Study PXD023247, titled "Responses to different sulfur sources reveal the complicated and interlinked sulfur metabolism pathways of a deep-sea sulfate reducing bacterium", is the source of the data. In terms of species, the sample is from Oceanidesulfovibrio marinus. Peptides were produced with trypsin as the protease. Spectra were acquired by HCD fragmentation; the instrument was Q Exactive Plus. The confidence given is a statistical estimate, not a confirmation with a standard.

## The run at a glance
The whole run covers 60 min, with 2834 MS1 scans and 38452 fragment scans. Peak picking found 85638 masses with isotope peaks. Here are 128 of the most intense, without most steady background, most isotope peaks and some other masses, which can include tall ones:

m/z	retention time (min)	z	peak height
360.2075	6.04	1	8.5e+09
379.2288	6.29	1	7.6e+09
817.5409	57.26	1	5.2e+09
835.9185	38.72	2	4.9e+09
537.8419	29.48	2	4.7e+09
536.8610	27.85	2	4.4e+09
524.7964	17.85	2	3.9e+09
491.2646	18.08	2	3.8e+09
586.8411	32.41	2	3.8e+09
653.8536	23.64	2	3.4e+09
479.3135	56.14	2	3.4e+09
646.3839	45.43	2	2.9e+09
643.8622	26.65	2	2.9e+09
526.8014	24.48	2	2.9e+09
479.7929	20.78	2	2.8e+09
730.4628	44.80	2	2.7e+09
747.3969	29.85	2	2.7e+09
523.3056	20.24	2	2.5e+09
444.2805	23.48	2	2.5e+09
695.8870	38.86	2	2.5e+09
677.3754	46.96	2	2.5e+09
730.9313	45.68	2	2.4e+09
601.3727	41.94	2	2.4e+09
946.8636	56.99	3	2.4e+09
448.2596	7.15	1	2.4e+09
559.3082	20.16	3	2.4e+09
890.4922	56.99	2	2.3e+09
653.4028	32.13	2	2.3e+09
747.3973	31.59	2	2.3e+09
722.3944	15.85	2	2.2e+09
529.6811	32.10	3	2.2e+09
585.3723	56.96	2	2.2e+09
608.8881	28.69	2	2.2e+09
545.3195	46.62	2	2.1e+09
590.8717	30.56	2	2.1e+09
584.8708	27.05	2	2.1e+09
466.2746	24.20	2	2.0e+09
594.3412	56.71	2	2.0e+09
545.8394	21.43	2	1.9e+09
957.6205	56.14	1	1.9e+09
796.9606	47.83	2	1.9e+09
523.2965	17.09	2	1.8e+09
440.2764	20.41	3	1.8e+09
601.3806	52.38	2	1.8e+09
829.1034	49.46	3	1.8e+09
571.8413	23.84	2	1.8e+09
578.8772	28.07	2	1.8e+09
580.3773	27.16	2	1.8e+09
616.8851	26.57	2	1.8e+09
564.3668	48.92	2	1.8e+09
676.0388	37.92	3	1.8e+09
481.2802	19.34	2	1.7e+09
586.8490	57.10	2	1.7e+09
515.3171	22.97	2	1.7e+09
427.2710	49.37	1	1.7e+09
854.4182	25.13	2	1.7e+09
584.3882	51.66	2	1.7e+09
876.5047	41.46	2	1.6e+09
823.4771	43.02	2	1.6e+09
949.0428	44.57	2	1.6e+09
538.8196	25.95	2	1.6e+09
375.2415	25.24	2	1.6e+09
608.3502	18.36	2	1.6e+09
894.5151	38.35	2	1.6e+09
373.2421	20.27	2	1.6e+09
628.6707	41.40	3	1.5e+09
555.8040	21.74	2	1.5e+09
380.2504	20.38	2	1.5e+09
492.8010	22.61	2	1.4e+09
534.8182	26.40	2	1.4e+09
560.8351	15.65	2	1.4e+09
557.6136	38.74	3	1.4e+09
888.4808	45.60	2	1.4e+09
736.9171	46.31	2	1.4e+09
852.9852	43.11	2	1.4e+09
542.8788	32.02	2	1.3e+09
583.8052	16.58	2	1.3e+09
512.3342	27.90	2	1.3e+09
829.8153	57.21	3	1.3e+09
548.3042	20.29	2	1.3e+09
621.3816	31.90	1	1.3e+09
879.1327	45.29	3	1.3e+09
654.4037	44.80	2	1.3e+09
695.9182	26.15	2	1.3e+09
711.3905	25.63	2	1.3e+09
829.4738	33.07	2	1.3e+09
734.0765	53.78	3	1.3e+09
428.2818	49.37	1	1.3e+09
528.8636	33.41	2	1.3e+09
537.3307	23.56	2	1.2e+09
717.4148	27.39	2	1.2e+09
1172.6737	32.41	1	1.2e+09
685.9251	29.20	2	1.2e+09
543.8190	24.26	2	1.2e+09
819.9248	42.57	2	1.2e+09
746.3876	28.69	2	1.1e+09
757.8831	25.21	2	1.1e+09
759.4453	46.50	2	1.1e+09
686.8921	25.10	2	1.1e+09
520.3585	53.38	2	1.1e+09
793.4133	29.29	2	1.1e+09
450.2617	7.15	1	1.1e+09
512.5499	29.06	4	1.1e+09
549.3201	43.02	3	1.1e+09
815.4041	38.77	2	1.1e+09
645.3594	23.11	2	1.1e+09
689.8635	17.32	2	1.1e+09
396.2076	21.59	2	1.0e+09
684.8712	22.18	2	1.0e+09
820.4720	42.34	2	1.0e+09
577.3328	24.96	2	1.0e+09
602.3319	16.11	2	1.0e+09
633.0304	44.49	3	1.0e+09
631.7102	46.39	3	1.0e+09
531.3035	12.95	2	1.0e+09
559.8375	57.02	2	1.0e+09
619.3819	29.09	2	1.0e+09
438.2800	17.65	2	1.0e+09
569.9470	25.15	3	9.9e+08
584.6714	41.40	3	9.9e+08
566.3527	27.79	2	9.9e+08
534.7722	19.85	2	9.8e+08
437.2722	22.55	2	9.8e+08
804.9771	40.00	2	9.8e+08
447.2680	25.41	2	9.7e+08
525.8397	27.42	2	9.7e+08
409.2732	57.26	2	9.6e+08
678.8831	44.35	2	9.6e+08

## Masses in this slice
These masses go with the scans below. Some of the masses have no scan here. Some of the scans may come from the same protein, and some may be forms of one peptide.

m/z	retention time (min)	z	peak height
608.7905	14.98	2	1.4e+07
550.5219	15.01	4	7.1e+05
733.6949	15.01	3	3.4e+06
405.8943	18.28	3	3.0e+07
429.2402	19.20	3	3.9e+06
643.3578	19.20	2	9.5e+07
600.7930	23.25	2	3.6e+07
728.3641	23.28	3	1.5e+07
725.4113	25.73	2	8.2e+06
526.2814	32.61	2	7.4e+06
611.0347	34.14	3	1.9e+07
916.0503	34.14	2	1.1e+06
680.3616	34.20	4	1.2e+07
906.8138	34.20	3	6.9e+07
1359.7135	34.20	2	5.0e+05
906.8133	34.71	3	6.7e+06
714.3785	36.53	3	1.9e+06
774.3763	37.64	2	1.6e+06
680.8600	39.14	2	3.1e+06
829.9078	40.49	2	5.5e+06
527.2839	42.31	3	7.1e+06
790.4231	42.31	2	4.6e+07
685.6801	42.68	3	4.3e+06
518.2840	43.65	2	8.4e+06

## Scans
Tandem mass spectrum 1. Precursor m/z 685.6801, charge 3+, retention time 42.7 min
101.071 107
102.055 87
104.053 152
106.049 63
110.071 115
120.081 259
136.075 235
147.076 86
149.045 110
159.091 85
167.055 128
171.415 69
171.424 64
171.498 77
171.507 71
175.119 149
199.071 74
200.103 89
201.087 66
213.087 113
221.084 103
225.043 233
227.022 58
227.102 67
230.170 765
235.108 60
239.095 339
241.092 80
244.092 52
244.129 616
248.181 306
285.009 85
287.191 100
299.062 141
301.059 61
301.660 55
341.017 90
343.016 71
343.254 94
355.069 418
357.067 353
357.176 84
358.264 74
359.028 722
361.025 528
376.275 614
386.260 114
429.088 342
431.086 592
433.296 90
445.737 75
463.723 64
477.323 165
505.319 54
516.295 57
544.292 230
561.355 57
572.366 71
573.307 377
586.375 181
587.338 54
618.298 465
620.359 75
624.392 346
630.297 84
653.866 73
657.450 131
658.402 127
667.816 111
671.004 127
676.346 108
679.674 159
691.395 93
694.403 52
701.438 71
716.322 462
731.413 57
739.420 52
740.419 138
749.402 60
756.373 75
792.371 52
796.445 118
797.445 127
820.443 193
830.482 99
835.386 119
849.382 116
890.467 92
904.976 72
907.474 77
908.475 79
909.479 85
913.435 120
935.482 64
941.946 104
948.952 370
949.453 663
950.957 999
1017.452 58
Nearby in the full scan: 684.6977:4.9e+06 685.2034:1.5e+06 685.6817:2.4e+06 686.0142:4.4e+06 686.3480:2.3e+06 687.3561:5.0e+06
Putative IDs: unassigned

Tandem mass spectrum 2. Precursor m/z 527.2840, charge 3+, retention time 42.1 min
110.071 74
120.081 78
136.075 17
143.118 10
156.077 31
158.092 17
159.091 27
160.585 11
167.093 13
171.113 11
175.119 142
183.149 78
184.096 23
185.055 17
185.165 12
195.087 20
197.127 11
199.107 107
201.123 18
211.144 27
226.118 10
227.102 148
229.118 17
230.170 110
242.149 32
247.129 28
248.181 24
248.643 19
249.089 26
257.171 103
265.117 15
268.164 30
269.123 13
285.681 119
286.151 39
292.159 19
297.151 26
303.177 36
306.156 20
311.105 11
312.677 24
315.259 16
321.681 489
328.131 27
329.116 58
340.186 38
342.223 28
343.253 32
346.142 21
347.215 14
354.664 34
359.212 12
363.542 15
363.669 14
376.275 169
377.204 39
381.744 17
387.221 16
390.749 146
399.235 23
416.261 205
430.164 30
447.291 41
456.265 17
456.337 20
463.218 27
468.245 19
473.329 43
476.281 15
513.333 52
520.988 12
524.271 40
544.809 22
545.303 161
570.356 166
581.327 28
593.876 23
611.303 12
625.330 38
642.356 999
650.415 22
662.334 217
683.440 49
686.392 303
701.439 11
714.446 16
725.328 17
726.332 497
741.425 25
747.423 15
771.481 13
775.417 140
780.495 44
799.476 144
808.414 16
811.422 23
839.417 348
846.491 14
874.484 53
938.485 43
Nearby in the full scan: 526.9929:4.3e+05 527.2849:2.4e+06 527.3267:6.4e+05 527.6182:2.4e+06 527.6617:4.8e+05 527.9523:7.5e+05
Putative IDs:
1. [+229.1629]-M[+15.9949]FSDLVPEIQR, near certain, 99%
Interpreted peaks:
* 175.119 = y1
* 303.177 = y2
* 416.261 = y3
* 545.303 = y4
* 642.356 = y5
* 321.681 = y5^2+
* 741.425 = y6
* 377.204 = b1
* 524.271 = b2
* 611.303 = b3
* 726.332 = b4
* 839.417 = b5
* 938.485 = b6
* 158.092 = y1-17
* 286.151 = y2-17
* 399.235 = y3-17
* 625.330 = y5-17
* 312.677 = y5-18^2+
* 662.334 = b4-64
* 775.417 = b5-64
* 874.484 = b6-64
* 811.422 = a5
* 197.127 = internal VP
* 199.107 = internal PE-28
* 201.123 = internal DL-28
* 227.102 = internal PE
* 229.118 = internal DL
* 242.149 = internal IQ
* 340.186 = internal PEI
* 463.218 = internal FSDL
* 468.245 = internal PEIQ
* 120.081 = F immonium
* 230.170 = whole tag

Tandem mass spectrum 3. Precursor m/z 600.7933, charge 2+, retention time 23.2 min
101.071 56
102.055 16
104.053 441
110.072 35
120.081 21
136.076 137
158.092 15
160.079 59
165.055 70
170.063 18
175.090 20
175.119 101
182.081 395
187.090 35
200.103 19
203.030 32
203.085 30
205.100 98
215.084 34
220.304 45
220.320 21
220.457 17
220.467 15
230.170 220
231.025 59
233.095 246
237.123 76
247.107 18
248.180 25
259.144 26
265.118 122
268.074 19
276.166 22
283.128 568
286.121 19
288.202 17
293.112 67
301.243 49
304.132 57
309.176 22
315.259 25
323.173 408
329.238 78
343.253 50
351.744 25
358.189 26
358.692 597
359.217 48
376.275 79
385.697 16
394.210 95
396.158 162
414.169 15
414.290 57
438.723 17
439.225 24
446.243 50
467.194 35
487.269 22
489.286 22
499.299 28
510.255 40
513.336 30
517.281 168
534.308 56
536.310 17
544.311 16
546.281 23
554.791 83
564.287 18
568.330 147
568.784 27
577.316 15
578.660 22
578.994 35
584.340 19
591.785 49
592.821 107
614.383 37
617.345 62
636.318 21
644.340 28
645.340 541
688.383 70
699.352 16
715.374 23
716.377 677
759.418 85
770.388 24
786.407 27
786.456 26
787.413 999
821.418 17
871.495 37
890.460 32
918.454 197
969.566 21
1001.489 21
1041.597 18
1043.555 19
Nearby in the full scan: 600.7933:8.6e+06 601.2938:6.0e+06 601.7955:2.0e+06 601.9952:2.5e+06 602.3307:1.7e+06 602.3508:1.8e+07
Putative IDs:
1. [+229.1629]-ESAQAAMTY, near certain, 99%
Interpreted peaks:
* 182.081 = y1
* 283.128 = y2
* 414.169 = y3
* 359.217 = b1
* 446.243 = b2
* 517.281 = b3
* 645.340 = b4
* 716.377 = b5
* 787.413 = b6
* 918.454 = b7
* 265.118 = y2-18
* 396.158 = y3-18
* 467.194 = y4-18
* 699.352 = b5-17
* 770.388 = b6-17
* 1001.489 = b8-18
* 489.286 = a3
* 617.345 = a4
* 688.383 = a5
* 759.418 = a6
* 890.460 = a7
* 591.785 = prec-18^2+
* 175.090 = internal AM-28
* 200.103 = internal AQ
* 203.085 = internal AM
* 205.100 = internal MT-28
* 215.084 = internal MT-18
* 233.095 = internal MT
* 286.121 = internal AMT-18
* 304.132 = internal AMT
* 101.071 = Q immonium
* 102.055 = E immonium
* 104.053 = M immonium
* 136.076 = Y immonium
* 230.170 = whole tag

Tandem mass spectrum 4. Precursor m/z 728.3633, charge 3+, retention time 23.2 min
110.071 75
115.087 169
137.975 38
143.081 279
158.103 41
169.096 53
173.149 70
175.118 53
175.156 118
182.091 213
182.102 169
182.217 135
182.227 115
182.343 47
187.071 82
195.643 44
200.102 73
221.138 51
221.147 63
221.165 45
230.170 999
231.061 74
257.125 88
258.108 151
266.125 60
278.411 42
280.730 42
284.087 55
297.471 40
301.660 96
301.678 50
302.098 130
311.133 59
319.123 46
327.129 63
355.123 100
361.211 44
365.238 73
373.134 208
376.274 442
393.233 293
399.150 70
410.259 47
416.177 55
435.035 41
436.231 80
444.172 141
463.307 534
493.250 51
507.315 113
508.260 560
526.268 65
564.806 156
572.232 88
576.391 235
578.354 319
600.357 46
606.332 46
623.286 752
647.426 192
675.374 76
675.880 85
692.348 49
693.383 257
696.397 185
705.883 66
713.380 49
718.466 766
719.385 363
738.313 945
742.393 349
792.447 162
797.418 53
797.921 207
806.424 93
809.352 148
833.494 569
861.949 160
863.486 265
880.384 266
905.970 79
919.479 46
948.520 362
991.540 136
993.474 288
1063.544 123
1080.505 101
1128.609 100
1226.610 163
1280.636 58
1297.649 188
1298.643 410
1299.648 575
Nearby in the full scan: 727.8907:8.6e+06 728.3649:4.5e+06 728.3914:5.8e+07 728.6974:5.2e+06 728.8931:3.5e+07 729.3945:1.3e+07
Putative IDs:
1. AADDAQQGGAAVHQAVDAMK[+229.1629], near certain, 99%
Interpreted peaks:
* 376.274 = y1
* 507.315 = y2
* 578.354 = y3
* 693.383 = y4
* 792.447 = y5
* 863.486 = y6
* 991.540 = y7
* 1128.609 = y8
* 564.806 = y8^2+
* 742.393 = y13^2+
* 806.424 = y14^2+
* 905.970 = y16^2+
* 143.081 = b2
* 258.108 = b3
* 373.134 = b4
* 444.172 = b5
* 572.232 = b6
* 675.374 = y4-18
* 797.418 = y14-18^2+
* 797.921 = y14-17^2+
* 861.949 = y15-17^2+
* 355.123 = b4-18
* 115.087 = a2
* 416.177 = a5
* 200.102 = internal GAA
* 257.125 = internal GGAA
* 302.098 = internal ADD
* 436.231 = internal AVHQ
* 110.071 = H immonium
* 230.170 = whole tag

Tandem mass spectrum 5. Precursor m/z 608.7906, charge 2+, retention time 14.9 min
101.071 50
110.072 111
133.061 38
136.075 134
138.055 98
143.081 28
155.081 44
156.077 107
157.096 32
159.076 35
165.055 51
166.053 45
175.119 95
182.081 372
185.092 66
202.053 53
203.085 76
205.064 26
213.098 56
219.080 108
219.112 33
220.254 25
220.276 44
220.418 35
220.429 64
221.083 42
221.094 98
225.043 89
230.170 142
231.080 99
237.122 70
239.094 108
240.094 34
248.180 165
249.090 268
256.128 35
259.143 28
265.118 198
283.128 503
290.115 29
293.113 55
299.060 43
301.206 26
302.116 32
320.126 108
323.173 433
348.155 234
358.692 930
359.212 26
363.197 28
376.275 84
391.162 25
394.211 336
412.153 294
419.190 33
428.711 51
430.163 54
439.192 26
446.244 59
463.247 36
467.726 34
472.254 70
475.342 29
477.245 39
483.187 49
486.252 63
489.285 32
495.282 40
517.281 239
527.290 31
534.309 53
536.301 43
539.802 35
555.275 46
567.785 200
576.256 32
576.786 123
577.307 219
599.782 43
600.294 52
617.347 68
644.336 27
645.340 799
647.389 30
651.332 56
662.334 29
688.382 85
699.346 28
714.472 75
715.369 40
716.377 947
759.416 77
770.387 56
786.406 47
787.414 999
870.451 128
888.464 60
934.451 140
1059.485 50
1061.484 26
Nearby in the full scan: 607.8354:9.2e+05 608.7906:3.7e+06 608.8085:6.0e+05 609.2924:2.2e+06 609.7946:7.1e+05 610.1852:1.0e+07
Relative to scan 3, this peptide measures about 15.99 Da heavier. Shared peaks include scan 3's b1, b2, b3, b4, b5, b6, y1 and y2. Moved by the same mass: that scan's b7 to 934.451, y3 to 430.163.
Putative IDs:
1. [+229.1629]-ESAQAAM[+15.9949]TY, near certain, 99%
Interpreted peaks:
* 182.081 = y1
* 283.128 = y2
* 430.163 = y3
* 359.212 = b1
* 446.244 = b2
* 517.281 = b3
* 645.340 = b4
* 716.377 = b5
* 787.414 = b6
* 934.451 = b7
* 265.118 = y2-18
* 412.153 = y3-18
* 483.187 = y4-18
* 699.346 = b5-17
* 770.387 = b6-17
* 870.451 = b7-64
* 489.285 = a3
* 617.347 = a4
* 688.382 = a5
* 759.416 = a6
* 576.786 = prec-64^2+
* 599.782 = prec-18^2+
* 143.081 = internal AA
* 159.076 = internal SA
* 219.080 = internal AM[+15.9949]
* 221.094 = internal M[+15.9949]T-28
* 231.080 = internal M[+15.9949]T-18
* 249.090 = internal M[+15.9949]T
* 290.115 = internal AAM[+15.9949]
* 302.116 = internal AM[+15.9949]T-18
* 320.126 = internal AM[+15.9949]T
* 391.162 = internal AAM[+15.9949]T
* 101.071 = Q immonium
* 136.075 = Y immonium
* 230.170 = whole tag

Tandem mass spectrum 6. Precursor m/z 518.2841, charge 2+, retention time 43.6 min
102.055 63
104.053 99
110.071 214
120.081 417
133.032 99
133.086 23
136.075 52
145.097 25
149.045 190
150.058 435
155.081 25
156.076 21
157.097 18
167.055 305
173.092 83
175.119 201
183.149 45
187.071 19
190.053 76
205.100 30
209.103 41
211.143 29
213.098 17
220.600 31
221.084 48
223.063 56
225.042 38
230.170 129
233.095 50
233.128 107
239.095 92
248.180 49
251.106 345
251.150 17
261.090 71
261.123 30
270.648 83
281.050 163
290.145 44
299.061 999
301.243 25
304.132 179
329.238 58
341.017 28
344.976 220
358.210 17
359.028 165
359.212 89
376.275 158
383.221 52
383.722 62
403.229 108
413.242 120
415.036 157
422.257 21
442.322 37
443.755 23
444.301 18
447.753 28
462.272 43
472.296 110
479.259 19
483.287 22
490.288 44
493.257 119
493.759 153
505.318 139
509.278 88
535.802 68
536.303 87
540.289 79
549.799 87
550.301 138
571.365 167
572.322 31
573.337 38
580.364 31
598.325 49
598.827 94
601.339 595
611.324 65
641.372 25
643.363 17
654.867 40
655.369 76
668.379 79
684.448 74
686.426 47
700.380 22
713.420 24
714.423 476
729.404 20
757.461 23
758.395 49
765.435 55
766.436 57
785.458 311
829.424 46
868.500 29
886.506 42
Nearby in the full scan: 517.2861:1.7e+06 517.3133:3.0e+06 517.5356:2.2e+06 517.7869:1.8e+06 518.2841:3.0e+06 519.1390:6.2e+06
Putative IDs:
1. [+229.1629]-ELELATM, near certain, 98%
Interpreted peaks:
* 150.058 = y1
* 251.106 = y2
* 359.212 = b1
* 472.296 = b2
* 601.339 = b3
* 714.423 = b4
* 785.458 = b5
* 886.506 = b6
* 233.095 = y2-18
* 304.132 = y3-18
* 868.500 = b6-18
* 444.301 = a2
* 686.426 = a4
* 757.461 = a5
* 509.278 = prec-18^2+
* 102.055 = E immonium
* 104.053 = M immonium
* 230.170 = whole tag

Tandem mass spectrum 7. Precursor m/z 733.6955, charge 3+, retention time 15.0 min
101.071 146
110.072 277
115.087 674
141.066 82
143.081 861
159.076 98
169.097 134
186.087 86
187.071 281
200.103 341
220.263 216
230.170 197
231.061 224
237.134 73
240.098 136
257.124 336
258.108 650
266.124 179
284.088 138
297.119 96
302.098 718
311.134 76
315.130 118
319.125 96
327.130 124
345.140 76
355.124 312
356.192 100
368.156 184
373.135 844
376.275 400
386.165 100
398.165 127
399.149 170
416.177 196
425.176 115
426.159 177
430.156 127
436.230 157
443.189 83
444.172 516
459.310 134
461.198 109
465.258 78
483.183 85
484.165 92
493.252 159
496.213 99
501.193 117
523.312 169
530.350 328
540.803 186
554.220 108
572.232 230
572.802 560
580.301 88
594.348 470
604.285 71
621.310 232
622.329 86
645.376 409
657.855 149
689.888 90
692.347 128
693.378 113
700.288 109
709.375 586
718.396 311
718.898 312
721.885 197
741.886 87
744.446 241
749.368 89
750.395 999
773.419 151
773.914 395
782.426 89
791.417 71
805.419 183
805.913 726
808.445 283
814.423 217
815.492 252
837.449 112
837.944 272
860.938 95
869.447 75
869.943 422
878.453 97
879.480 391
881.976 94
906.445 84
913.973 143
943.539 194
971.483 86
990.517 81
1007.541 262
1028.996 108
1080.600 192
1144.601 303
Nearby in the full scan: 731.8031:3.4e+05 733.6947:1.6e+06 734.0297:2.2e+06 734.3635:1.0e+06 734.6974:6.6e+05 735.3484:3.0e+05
Against scan 4, this peptide measures about 16.00 Da heavier. Recurring here: scan 4's b2, b3, b4, b5, b6 and y1. Moved by the same mass: that scan's y2 to 523.312, y3 to 594.348, y4 to 709.375, y5 to 808.445, y6 to 879.480.
Putative IDs:
1. AADDAQQGGAAVHQAVDAM[+15.9949]K[+229.1629], near certain, 99%
Interpreted peaks:
* 376.275 = y1
* 523.312 = y2
* 594.348 = y3
* 709.375 = y4
* 808.445 = y5
* 879.480 = y6
* 1007.541 = y7
* 1144.601 = y8
* 572.802 = y8^2+
* 657.855 = y10^2+
* 693.378 = y11^2+
* 721.885 = y12^2+
* 750.395 = y13^2+
* 814.423 = y14^2+
* 878.453 = y15^2+
* 913.973 = y16^2+
* 971.483 = y17^2+
* 1028.996 = y18^2+
* 143.081 = b2
* 258.108 = b3
* 373.135 = b4
* 444.172 = b5
* 572.232 = b6
* 700.288 = b7
* 459.310 = y2-64
* 530.350 = y3-64
* 645.376 = y4-64
* 692.347 = y4-17
* 744.446 = y5-64
* 791.417 = y5-17
* 943.539 = y7-64
* 990.517 = y7-17
* 1080.600 = y8-64
* 540.803 = y8-64^2+
* 689.888 = y12-64^2+
* 718.396 = y13-64^2+
* 741.886 = y13-17^2+
* 782.426 = y14-64^2+
* 805.419 = y14-18^2+
* 805.913 = y14-17^2+
* 869.447 = y15-18^2+
* 869.943 = y15-17^2+
* 881.976 = y16-64^2+
* 240.098 = b3-18
* 355.124 = b4-18
* 426.159 = b5-18
* 554.220 = b6-18
* 115.087 = a2
* 345.140 = a4
* 416.177 = a5
* 159.076 = internal AD-28
* 186.087 = internal QG
* 187.071 = internal AD
* 200.103 = internal AQ
* 231.061 = internal DD
* 237.134 = internal VH
* 257.124 = internal QQ
* 266.124 = internal HQ
* 302.098 = internal ADD
* 315.130 = internal DAQ
* 430.156 = internal DDAQ
* 436.230 = internal AVHQ
* 443.189 = internal DAQQ
* 101.071 = Q immonium
* 110.072 = H immonium
* 230.170 = whole tag
* 718.898 = y13-64^2+ M+1

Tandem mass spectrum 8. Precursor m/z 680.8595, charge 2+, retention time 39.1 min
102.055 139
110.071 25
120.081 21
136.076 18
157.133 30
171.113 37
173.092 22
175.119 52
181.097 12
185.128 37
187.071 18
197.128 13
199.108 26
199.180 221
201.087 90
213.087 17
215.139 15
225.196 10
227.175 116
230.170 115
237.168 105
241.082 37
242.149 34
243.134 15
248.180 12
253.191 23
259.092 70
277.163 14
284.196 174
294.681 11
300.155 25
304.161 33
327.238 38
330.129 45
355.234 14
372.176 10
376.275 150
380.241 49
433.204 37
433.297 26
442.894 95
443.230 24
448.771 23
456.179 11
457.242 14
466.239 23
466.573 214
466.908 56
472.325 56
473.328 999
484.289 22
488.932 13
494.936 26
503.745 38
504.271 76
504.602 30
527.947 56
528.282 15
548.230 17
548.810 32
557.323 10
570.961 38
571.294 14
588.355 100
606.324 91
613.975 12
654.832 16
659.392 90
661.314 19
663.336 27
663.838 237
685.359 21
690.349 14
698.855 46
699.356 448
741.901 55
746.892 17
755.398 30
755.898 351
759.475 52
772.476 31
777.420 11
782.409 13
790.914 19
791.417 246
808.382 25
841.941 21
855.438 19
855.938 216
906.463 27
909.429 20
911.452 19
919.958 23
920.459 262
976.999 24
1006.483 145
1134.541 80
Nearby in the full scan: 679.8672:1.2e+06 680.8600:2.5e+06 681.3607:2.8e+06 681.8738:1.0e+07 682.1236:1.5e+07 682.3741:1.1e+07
Putative IDs:
1. LLGAPTFLDEER, near certain, 99%
Interpreted peaks:
* 175.119 = y1
* 304.161 = y2
* 433.204 = y3
* 548.230 = y4
* 661.314 = y5
* 808.382 = y6
* 909.429 = y7
* 1006.483 = y8
* 503.745 = y8^2+
* 1134.541 = y10
* 227.175 = b2
* 284.196 = b3
* 355.234 = b4
* 199.180 = a2
* 327.238 = a4
* 102.055 = E immonium
* 120.081 = F immonium

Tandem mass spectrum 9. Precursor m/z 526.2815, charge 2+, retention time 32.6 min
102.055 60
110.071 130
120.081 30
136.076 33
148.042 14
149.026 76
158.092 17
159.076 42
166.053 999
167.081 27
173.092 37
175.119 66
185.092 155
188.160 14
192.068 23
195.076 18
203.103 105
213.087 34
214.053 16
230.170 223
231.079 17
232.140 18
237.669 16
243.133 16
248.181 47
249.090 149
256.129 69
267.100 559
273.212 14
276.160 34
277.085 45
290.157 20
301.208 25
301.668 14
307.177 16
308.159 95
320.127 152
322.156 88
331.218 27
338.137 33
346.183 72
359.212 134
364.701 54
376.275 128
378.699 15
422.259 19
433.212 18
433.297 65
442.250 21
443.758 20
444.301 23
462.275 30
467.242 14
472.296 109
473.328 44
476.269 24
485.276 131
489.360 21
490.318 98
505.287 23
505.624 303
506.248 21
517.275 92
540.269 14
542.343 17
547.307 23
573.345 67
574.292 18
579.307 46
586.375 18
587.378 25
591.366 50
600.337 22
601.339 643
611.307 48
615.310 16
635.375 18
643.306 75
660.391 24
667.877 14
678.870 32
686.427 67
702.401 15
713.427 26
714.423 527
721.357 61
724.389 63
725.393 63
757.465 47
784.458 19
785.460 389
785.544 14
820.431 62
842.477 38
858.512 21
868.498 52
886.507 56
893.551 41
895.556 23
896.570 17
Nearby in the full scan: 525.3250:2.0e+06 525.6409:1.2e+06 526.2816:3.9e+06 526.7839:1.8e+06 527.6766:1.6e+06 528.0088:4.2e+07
Relative to scan 6, the neutral mass is about 15.99 Da heavier. Recurring here: that scan's b1, b2, b3, b4, b5 and b6. Shifted by that mass: scan 6's y1 to 166.053, y2 to 267.100.
Putative IDs:
1. [+229.1629]-ELELATM[+15.9949], near certain, 99%
Interpreted peaks:
* 166.053 = y1
* 267.100 = y2
* 338.137 = y3
* 359.212 = b1
* 472.296 = b2
* 601.339 = b3
* 714.423 = b4
* 785.460 = b5
* 886.507 = b6
* 148.042 = y1-18
* 203.103 = y2-64
* 249.090 = y2-18
* 320.127 = y3-18
* 433.212 = y4-18
* 868.498 = b6-18
* 331.218 = a1
* 444.301 = a2
* 573.345 = a3
* 686.427 = a4
* 757.465 = a5
* 858.512 = a6
* 517.275 = prec-18^2+
* 173.092 = internal AT
* 243.133 = internal LE
* 102.055 = E immonium
* 230.170 = whole tag

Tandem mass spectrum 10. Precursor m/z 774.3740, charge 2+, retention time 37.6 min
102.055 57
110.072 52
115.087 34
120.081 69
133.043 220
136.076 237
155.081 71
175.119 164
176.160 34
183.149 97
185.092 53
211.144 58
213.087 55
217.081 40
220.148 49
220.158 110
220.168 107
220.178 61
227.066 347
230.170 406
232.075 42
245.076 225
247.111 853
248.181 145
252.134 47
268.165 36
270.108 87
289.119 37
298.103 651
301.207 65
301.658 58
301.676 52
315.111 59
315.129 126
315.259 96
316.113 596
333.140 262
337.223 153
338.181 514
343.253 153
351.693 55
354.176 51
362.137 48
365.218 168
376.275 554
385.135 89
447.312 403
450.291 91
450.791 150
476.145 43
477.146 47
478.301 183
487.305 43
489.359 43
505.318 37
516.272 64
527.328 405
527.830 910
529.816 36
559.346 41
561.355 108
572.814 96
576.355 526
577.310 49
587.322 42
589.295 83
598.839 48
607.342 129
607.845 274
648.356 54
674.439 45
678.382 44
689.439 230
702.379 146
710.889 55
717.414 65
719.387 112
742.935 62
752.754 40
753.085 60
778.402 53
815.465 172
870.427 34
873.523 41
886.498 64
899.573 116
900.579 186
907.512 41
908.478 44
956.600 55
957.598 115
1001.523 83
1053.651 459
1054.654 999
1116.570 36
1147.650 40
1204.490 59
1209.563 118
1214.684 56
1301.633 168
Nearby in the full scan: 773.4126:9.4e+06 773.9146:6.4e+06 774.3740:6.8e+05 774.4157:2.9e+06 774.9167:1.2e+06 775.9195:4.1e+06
Putative IDs:
1. [+229.1629]-AC[+57.0215]QLIADNADPM, very likely, 85%
Interpreted peaks:
* 247.111 = y2
* 362.137 = y3
* 301.207 = b1
* 589.295 = b3
* 702.379 = b4
* 815.465 = b5
* 886.498 = b6
* 1001.523 = b7
* 1301.633 = b10
* 133.043 = C(cam) immonium
* 230.170 = whole tag

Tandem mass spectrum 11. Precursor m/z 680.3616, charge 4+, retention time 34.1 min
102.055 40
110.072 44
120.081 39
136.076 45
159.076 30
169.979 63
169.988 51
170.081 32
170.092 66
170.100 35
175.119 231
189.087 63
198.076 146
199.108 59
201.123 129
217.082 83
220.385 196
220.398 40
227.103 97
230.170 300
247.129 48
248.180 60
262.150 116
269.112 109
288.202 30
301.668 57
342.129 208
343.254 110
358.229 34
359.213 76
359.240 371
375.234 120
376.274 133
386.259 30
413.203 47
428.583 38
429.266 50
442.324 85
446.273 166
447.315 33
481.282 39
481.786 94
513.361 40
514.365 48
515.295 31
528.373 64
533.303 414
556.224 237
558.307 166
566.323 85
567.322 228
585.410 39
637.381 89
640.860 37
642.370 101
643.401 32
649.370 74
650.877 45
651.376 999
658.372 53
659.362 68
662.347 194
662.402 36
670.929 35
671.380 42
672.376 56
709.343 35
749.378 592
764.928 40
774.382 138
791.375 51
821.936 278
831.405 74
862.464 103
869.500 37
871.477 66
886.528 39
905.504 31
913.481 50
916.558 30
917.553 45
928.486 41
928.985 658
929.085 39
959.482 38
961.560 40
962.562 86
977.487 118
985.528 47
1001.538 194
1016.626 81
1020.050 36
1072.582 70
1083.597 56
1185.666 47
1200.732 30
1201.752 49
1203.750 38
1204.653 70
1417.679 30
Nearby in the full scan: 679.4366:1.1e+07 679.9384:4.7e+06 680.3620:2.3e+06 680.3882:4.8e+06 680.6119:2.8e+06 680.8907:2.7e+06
Putative IDs:
1. [+229.1629]-QAETN[+0.9840]GLK[+229.1629]PEDVDISESALSR, near certain, 99%
Interpreted peaks:
* 175.119 = y1
* 262.150 = y2
* 375.234 = y3
* 446.273 = y4
* 533.303 = y5
* 662.347 = y6
* 749.378 = y7
* 862.464 = y8
* 977.487 = y9
* 1417.679 = y13
* 709.343 = y13^2+
* 358.229 = b1
* 429.266 = b2
* 558.307 = b3
* 659.362 = b4
* 774.382 = b5
* 831.405 = b6
* 651.376 = b8^2+
* 821.936 = b11^2+
* 871.477 = b12^2+
* 928.985 = b13^2+
* 985.528 = b14^2+
* 515.295 = y5-18
* 959.482 = y9-18
* 642.370 = b8-18^2+
* 159.076 = internal SA
* 189.087 = internal TN[+0.9840]-28
* 199.108 = internal PE-28
* 201.123 = internal IS
* 217.082 = internal TN[+0.9840]
* 227.103 = internal PE
* 342.129 = internal PED
* 528.373 = internal GLK[+229.1629]
* 556.224 = internal PEDVD
* 643.401 = internal N[+0.9840]GLK[+229.1629]
* 102.055 = E immonium
* 230.170 = whole tag

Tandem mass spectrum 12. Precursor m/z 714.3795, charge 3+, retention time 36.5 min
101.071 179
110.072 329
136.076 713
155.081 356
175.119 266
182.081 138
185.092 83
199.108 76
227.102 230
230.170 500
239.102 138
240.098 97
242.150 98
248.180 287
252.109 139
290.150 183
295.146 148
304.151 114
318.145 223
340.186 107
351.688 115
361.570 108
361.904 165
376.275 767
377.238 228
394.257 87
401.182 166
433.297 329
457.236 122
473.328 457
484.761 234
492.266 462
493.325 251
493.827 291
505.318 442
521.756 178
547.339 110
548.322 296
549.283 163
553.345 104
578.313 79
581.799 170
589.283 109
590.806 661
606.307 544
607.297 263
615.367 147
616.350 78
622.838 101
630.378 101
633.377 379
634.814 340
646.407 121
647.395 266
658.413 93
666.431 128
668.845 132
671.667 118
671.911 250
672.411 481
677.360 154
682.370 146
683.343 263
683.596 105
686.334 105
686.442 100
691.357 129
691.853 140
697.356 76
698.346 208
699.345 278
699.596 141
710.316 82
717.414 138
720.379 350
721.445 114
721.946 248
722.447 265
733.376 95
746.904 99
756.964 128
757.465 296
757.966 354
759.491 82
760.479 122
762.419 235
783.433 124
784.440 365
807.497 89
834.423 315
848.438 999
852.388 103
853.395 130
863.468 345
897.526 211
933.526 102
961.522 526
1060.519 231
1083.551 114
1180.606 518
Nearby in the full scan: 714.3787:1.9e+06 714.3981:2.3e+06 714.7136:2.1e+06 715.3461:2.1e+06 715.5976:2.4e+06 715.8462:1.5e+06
Putative IDs:
1. [+229.1629]-M[+15.9949]ETIQIPGYTEQEK[+229.1629], near certain, 99%
Interpreted peaks:
* 376.275 = y1
* 505.318 = y2
* 633.377 = y3
* 762.419 = y4
* 863.468 = y5
* 1083.551 = y7
* 1180.606 = y8
* 590.806 = y8^2+
* 607.297 = b3
* 720.379 = b4
* 848.438 = b5
* 961.522 = b6
* 615.367 = y3-18
* 616.350 = y3-17
* 581.799 = y8-18^2+
* 589.283 = b3-18
* 784.440 = b5-64
* 897.526 = b6-64
* 933.526 = a6
* 318.145 = internal PGY
* 101.071 = Q immonium
* 136.076 = Y immonium
* 230.170 = whole tag

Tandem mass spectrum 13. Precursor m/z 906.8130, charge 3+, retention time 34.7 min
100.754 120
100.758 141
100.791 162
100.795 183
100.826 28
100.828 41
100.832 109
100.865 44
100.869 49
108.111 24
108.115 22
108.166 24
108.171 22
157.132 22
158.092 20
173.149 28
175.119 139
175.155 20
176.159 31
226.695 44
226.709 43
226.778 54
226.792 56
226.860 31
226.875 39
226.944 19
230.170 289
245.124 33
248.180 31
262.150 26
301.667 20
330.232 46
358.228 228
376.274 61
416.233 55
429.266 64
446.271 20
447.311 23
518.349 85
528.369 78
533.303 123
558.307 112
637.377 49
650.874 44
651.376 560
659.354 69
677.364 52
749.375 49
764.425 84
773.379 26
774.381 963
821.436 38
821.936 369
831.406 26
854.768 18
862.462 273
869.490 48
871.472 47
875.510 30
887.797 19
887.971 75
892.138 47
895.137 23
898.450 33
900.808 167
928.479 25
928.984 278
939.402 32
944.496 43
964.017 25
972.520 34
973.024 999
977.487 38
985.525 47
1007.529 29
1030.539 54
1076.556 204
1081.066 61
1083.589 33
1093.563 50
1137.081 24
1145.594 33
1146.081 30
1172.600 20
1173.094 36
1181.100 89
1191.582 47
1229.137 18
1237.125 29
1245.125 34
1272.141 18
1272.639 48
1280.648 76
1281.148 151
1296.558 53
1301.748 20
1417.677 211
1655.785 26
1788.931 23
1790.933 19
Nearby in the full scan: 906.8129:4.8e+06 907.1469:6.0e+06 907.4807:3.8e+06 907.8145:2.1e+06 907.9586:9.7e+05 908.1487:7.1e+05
The same neutral mass as scan 11, at another charge. The peaks in common include scan 11's y1, y2, y4, y5, y7, y8, y9 and y13.
Putative IDs:
1. [+229.1629]-QAETN[+0.9840]GLK[+229.1629]PEDVDISESALSR, near certain, 99%
Interpreted peaks:
* 175.119 = y1
* 262.150 = y2
* 446.271 = y4
* 533.303 = y5
* 749.375 = y7
* 862.462 = y8
* 977.487 = y9
* 1076.556 = y10
* 1191.582 = y11
* 1417.677 = y13
* 887.971 = y14^2+
* 973.024 = y16^2+
* 1030.539 = y17^2+
* 1081.066 = y18^2+
* 1181.100 = y20^2+
* 358.228 = b1
* 429.266 = b2
* 558.307 = b3
* 659.354 = b4
* 774.381 = b5
* 831.406 = b6
* 1301.748 = b8
* 651.376 = b8^2+
* 764.425 = b10^2+
* 821.936 = b11^2+
* 871.472 = b12^2+
* 928.984 = b13^2+
* 985.525 = b14^2+
* 1093.563 = b16^2+
* 1137.081 = b17^2+
* 1172.600 = b18^2+
* 1229.137 = b19^2+
* 158.092 = y1-17
* 245.124 = y2-17
* 964.017 = y16-18^2+
* 330.232 = a1
* 900.808 = prec-18^3+
* 528.369 = internal GLK[+229.1629]
* 230.170 = whole tag
* 1173.094 = b18^2+ M+1

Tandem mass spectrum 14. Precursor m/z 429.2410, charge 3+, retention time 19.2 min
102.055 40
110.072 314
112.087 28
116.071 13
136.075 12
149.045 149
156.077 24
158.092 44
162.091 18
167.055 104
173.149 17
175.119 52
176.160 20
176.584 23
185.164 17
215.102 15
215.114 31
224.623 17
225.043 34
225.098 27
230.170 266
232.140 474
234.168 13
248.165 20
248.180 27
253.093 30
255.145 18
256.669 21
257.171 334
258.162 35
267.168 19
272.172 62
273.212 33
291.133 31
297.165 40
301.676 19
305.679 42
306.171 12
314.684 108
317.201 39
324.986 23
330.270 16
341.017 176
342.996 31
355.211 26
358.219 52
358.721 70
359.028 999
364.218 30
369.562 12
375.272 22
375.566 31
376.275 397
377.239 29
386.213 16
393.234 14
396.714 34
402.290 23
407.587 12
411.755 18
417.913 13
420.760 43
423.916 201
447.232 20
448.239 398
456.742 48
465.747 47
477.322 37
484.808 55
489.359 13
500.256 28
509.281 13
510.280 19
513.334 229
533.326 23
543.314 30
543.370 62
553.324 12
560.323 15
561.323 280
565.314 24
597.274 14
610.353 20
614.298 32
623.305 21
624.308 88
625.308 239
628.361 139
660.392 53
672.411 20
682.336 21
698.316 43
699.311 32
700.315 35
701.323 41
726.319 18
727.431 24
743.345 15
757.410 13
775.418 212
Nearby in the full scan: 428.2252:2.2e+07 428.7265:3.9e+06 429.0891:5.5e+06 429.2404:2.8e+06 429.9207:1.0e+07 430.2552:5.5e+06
Putative IDs:
1. [+229.1629]-SILENNNPR, very likely, 90%
Interpreted peaks:
* 175.119 = y1
* 272.172 = y2
* 386.213 = y3
* 500.256 = y4
* 614.298 = y5
* 743.345 = y6
* 317.201 = b1
* 543.370 = b3
* 672.411 = b4
* 158.092 = y1-17
* 255.145 = y2-17
* 597.274 = y5-17
* 726.319 = y6-17
* 402.290 = a2
* 102.055 = E immonium
* 112.087 = R-17 immonium
* 230.170 = whole tag

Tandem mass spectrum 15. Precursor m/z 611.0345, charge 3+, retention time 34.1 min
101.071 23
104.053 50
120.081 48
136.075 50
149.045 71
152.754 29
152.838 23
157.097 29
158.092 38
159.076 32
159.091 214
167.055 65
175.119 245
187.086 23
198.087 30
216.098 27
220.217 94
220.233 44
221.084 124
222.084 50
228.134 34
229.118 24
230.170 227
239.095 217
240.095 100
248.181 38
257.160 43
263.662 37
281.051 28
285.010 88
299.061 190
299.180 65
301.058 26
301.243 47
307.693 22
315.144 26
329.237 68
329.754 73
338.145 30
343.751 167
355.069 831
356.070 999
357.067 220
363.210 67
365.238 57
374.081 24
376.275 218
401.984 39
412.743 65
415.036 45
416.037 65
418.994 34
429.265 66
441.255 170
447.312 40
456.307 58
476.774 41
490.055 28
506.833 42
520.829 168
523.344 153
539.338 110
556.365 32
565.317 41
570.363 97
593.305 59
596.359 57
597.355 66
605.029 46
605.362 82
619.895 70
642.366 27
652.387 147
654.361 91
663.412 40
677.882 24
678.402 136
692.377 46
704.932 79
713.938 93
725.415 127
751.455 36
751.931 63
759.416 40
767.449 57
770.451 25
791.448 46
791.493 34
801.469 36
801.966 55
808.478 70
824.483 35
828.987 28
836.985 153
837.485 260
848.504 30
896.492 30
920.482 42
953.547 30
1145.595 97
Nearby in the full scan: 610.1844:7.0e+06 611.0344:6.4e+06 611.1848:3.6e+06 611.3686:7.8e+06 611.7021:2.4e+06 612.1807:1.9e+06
Putative IDs:
1. [+229.1629]-VK[+229.1629]PQEVVSTMVR, near certain, 99%
Interpreted peaks:
* 175.119 = y1
* 593.305 = y5
* 692.377 = y6
* 791.448 = y7
* 920.482 = y8
* 1145.595 = y10
* 751.931 = y11^2+
* 329.237 = b1
* 343.751 = b2^2+
* 456.307 = b4^2+
* 520.829 = b5^2+
* 570.363 = b6^2+
* 619.895 = b7^2+
* 663.412 = b8^2+
* 713.938 = b9^2+
* 828.987 = b11^2+
* 158.092 = y1-17
* 257.160 = y2-17
* 704.932 = b9-18^2+
* 770.451 = b10-18^2+
* 301.243 = a1
* 605.029 = prec-18^3+
* 605.362 = prec-17^3+
* 101.071 = Q immonium
* 104.053 = M immonium
* 230.170 = whole tag
Probably co-isolated: [+229.1629]-AQPAQVGAAGVEFK[+229.1629] [z=3] - y1 376.275, b2 429.265, y2 523.344, b4 597.355, y3 652.387, b5 725.415, y4 751.455, y5 808.478, b6 824.483

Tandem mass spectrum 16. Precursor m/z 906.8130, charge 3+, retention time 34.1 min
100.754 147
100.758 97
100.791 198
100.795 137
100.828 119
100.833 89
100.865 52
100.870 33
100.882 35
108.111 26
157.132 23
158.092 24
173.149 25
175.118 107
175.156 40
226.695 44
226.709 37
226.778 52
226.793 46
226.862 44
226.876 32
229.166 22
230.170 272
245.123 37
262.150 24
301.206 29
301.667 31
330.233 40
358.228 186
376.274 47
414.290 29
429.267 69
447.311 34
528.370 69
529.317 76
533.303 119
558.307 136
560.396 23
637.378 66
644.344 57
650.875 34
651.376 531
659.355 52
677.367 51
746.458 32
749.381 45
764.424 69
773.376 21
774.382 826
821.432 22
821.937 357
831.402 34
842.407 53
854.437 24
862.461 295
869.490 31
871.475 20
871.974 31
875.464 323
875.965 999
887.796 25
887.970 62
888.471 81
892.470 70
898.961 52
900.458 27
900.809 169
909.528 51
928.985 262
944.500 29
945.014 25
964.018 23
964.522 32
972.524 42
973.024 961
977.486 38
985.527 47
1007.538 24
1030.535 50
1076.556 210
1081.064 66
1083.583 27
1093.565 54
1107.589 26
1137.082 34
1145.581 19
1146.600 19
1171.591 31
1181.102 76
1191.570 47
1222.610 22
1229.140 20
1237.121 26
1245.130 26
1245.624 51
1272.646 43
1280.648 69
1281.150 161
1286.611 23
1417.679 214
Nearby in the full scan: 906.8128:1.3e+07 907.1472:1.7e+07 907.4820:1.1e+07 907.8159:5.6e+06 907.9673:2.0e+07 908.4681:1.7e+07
Same precursor as scan 13. Shared peaks include scan 13's y9, y10, y13, y14^2+, y16^2+, y17^2+, y18^2+ and y20^2+.
Putative IDs:
1. [+229.1629]-QAETN[+0.9840]GLK[+229.1629]PEDVDISESALSR, near certain, 99%
Interpreted peaks:
* 175.118 = y1
* 262.150 = y2
* 533.303 = y5
* 749.381 = y7
* 862.461 = y8
* 977.486 = y9
* 1076.556 = y10
* 1417.679 = y13
* 887.970 = y14^2+
* 973.024 = y16^2+
* 1030.535 = y17^2+
* 1081.064 = y18^2+
* 1145.581 = y19^2+
* 1181.102 = y20^2+
* 358.228 = b1
* 429.267 = b2
* 558.307 = b3
* 659.355 = b4
* 774.382 = b5
* 831.402 = b6
* 651.376 = b8^2+
* 764.424 = b10^2+
* 821.937 = b11^2+
* 871.475 = b12^2+
* 928.985 = b13^2+
* 985.527 = b14^2+
* 1093.565 = b16^2+
* 1137.082 = b17^2+
* 1229.140 = b19^2+
* 1272.646 = b20^2+
* 158.092 = y1-17
* 245.123 = y2-17
* 964.018 = y16-18^2+
* 330.233 = a1
* 900.809 = prec-18^3+
* 528.370 = internal GLK[+229.1629]
* 230.170 = whole tag
* 871.974 = b12^2+ M+1
* 888.471 = y14^2+ M+1
* 964.522 = y16-18^2+ M+1

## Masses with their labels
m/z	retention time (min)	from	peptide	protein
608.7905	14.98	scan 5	[+229.1629]-ESAQAAM[+15.9949]TY	lon
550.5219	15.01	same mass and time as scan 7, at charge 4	AADDAQQGGAAVHQAVDAM[+15.9949]K[+229.1629]	HAMP domain-containing protein (A0ABX6NFI5)
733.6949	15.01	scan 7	AADDAQQGGAAVHQAVDAM[+15.9949]K[+229.1629]	HAMP domain-containing protein (A0ABX6NFI5)
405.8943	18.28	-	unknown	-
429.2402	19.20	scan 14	[+229.1629]-SILENNNPR	Motility protein A (A0A6P1ZEQ7)
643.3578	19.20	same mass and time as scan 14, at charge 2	[+229.1629]-SILENNNPR	Motility protein A (A0A6P1ZEQ7)
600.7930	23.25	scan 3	[+229.1629]-ESAQAAMTY	lon
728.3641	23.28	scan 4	AADDAQQGGAAVHQAVDAMK[+229.1629]	HAMP domain-containing protein (A0ABX6NFI5)
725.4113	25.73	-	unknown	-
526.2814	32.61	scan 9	[+229.1629]-ELELATM[+15.9949]	lon
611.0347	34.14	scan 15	[+229.1629]-VK[+229.1629]PQEVVSTMVR	Motility protein A (A0A6P1ZEQ7)
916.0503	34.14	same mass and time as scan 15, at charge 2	[+229.1629]-VK[+229.1629]PQEVVSTMVR	Motility protein A (A0A6P1ZEQ7)
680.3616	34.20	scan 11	[+229.1629]-QAETN[+0.9840]GLK[+229.1629]PEDVDISESALSR	lon
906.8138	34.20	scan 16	[+229.1629]-QAETN[+0.9840]GLK[+229.1629]PEDVDISESALSR	lon
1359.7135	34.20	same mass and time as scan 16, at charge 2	[+229.1629]-QAETN[+0.9840]GLK[+229.1629]PEDVDISESALSR	lon
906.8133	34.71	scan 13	[+229.1629]-QAETN[+0.9840]GLK[+229.1629]PEDVDISESALSR	lon
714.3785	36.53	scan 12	[+229.1629]-M[+15.9949]ETIQIPGYTEQEK[+229.1629]	lon
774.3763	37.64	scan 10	[+229.1629]-AC[+57.0215]QLIADNADPM	Motility protein A (A0A6P1ZEQ7)
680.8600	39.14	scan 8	LLGAPTFLDEER	lon
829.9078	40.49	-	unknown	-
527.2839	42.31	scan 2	[+229.1629]-M[+15.9949]FSDLVPEIQR	HAMP domain-containing protein (A0ABX6NFI5)
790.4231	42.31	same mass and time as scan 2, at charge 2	[+229.1629]-M[+15.9949]FSDLVPEIQR	HAMP domain-containing protein (A0ABX6NFI5)
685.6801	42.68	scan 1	unknown	-
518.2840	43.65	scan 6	[+229.1629]-ELELATM	lon

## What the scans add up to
- Scans 2, 4 and 7: 2 peptides of HAMP domain-containing protein (E8L03_10470, A0ABX6NFI5). These scans cover residues 456-475 and 550-560 of its 685 residues.
- Scans 3, 5, 6, 8, 9, 11, 12, 13 and 16: 5 peptides of Lon protease (lon, A0A6P1ZFG2). These scans cover residues 234-240, 517-530, 542-562, 609-620 and 667-675 of its 808 residues.
- Scans 10, 14 and 15: 3 peptides of Motility protein A (DQK91_13270, A0A6P1ZEQ7). These scans cover residues 71-82, 108-119 and 224-232 of its 253 residues.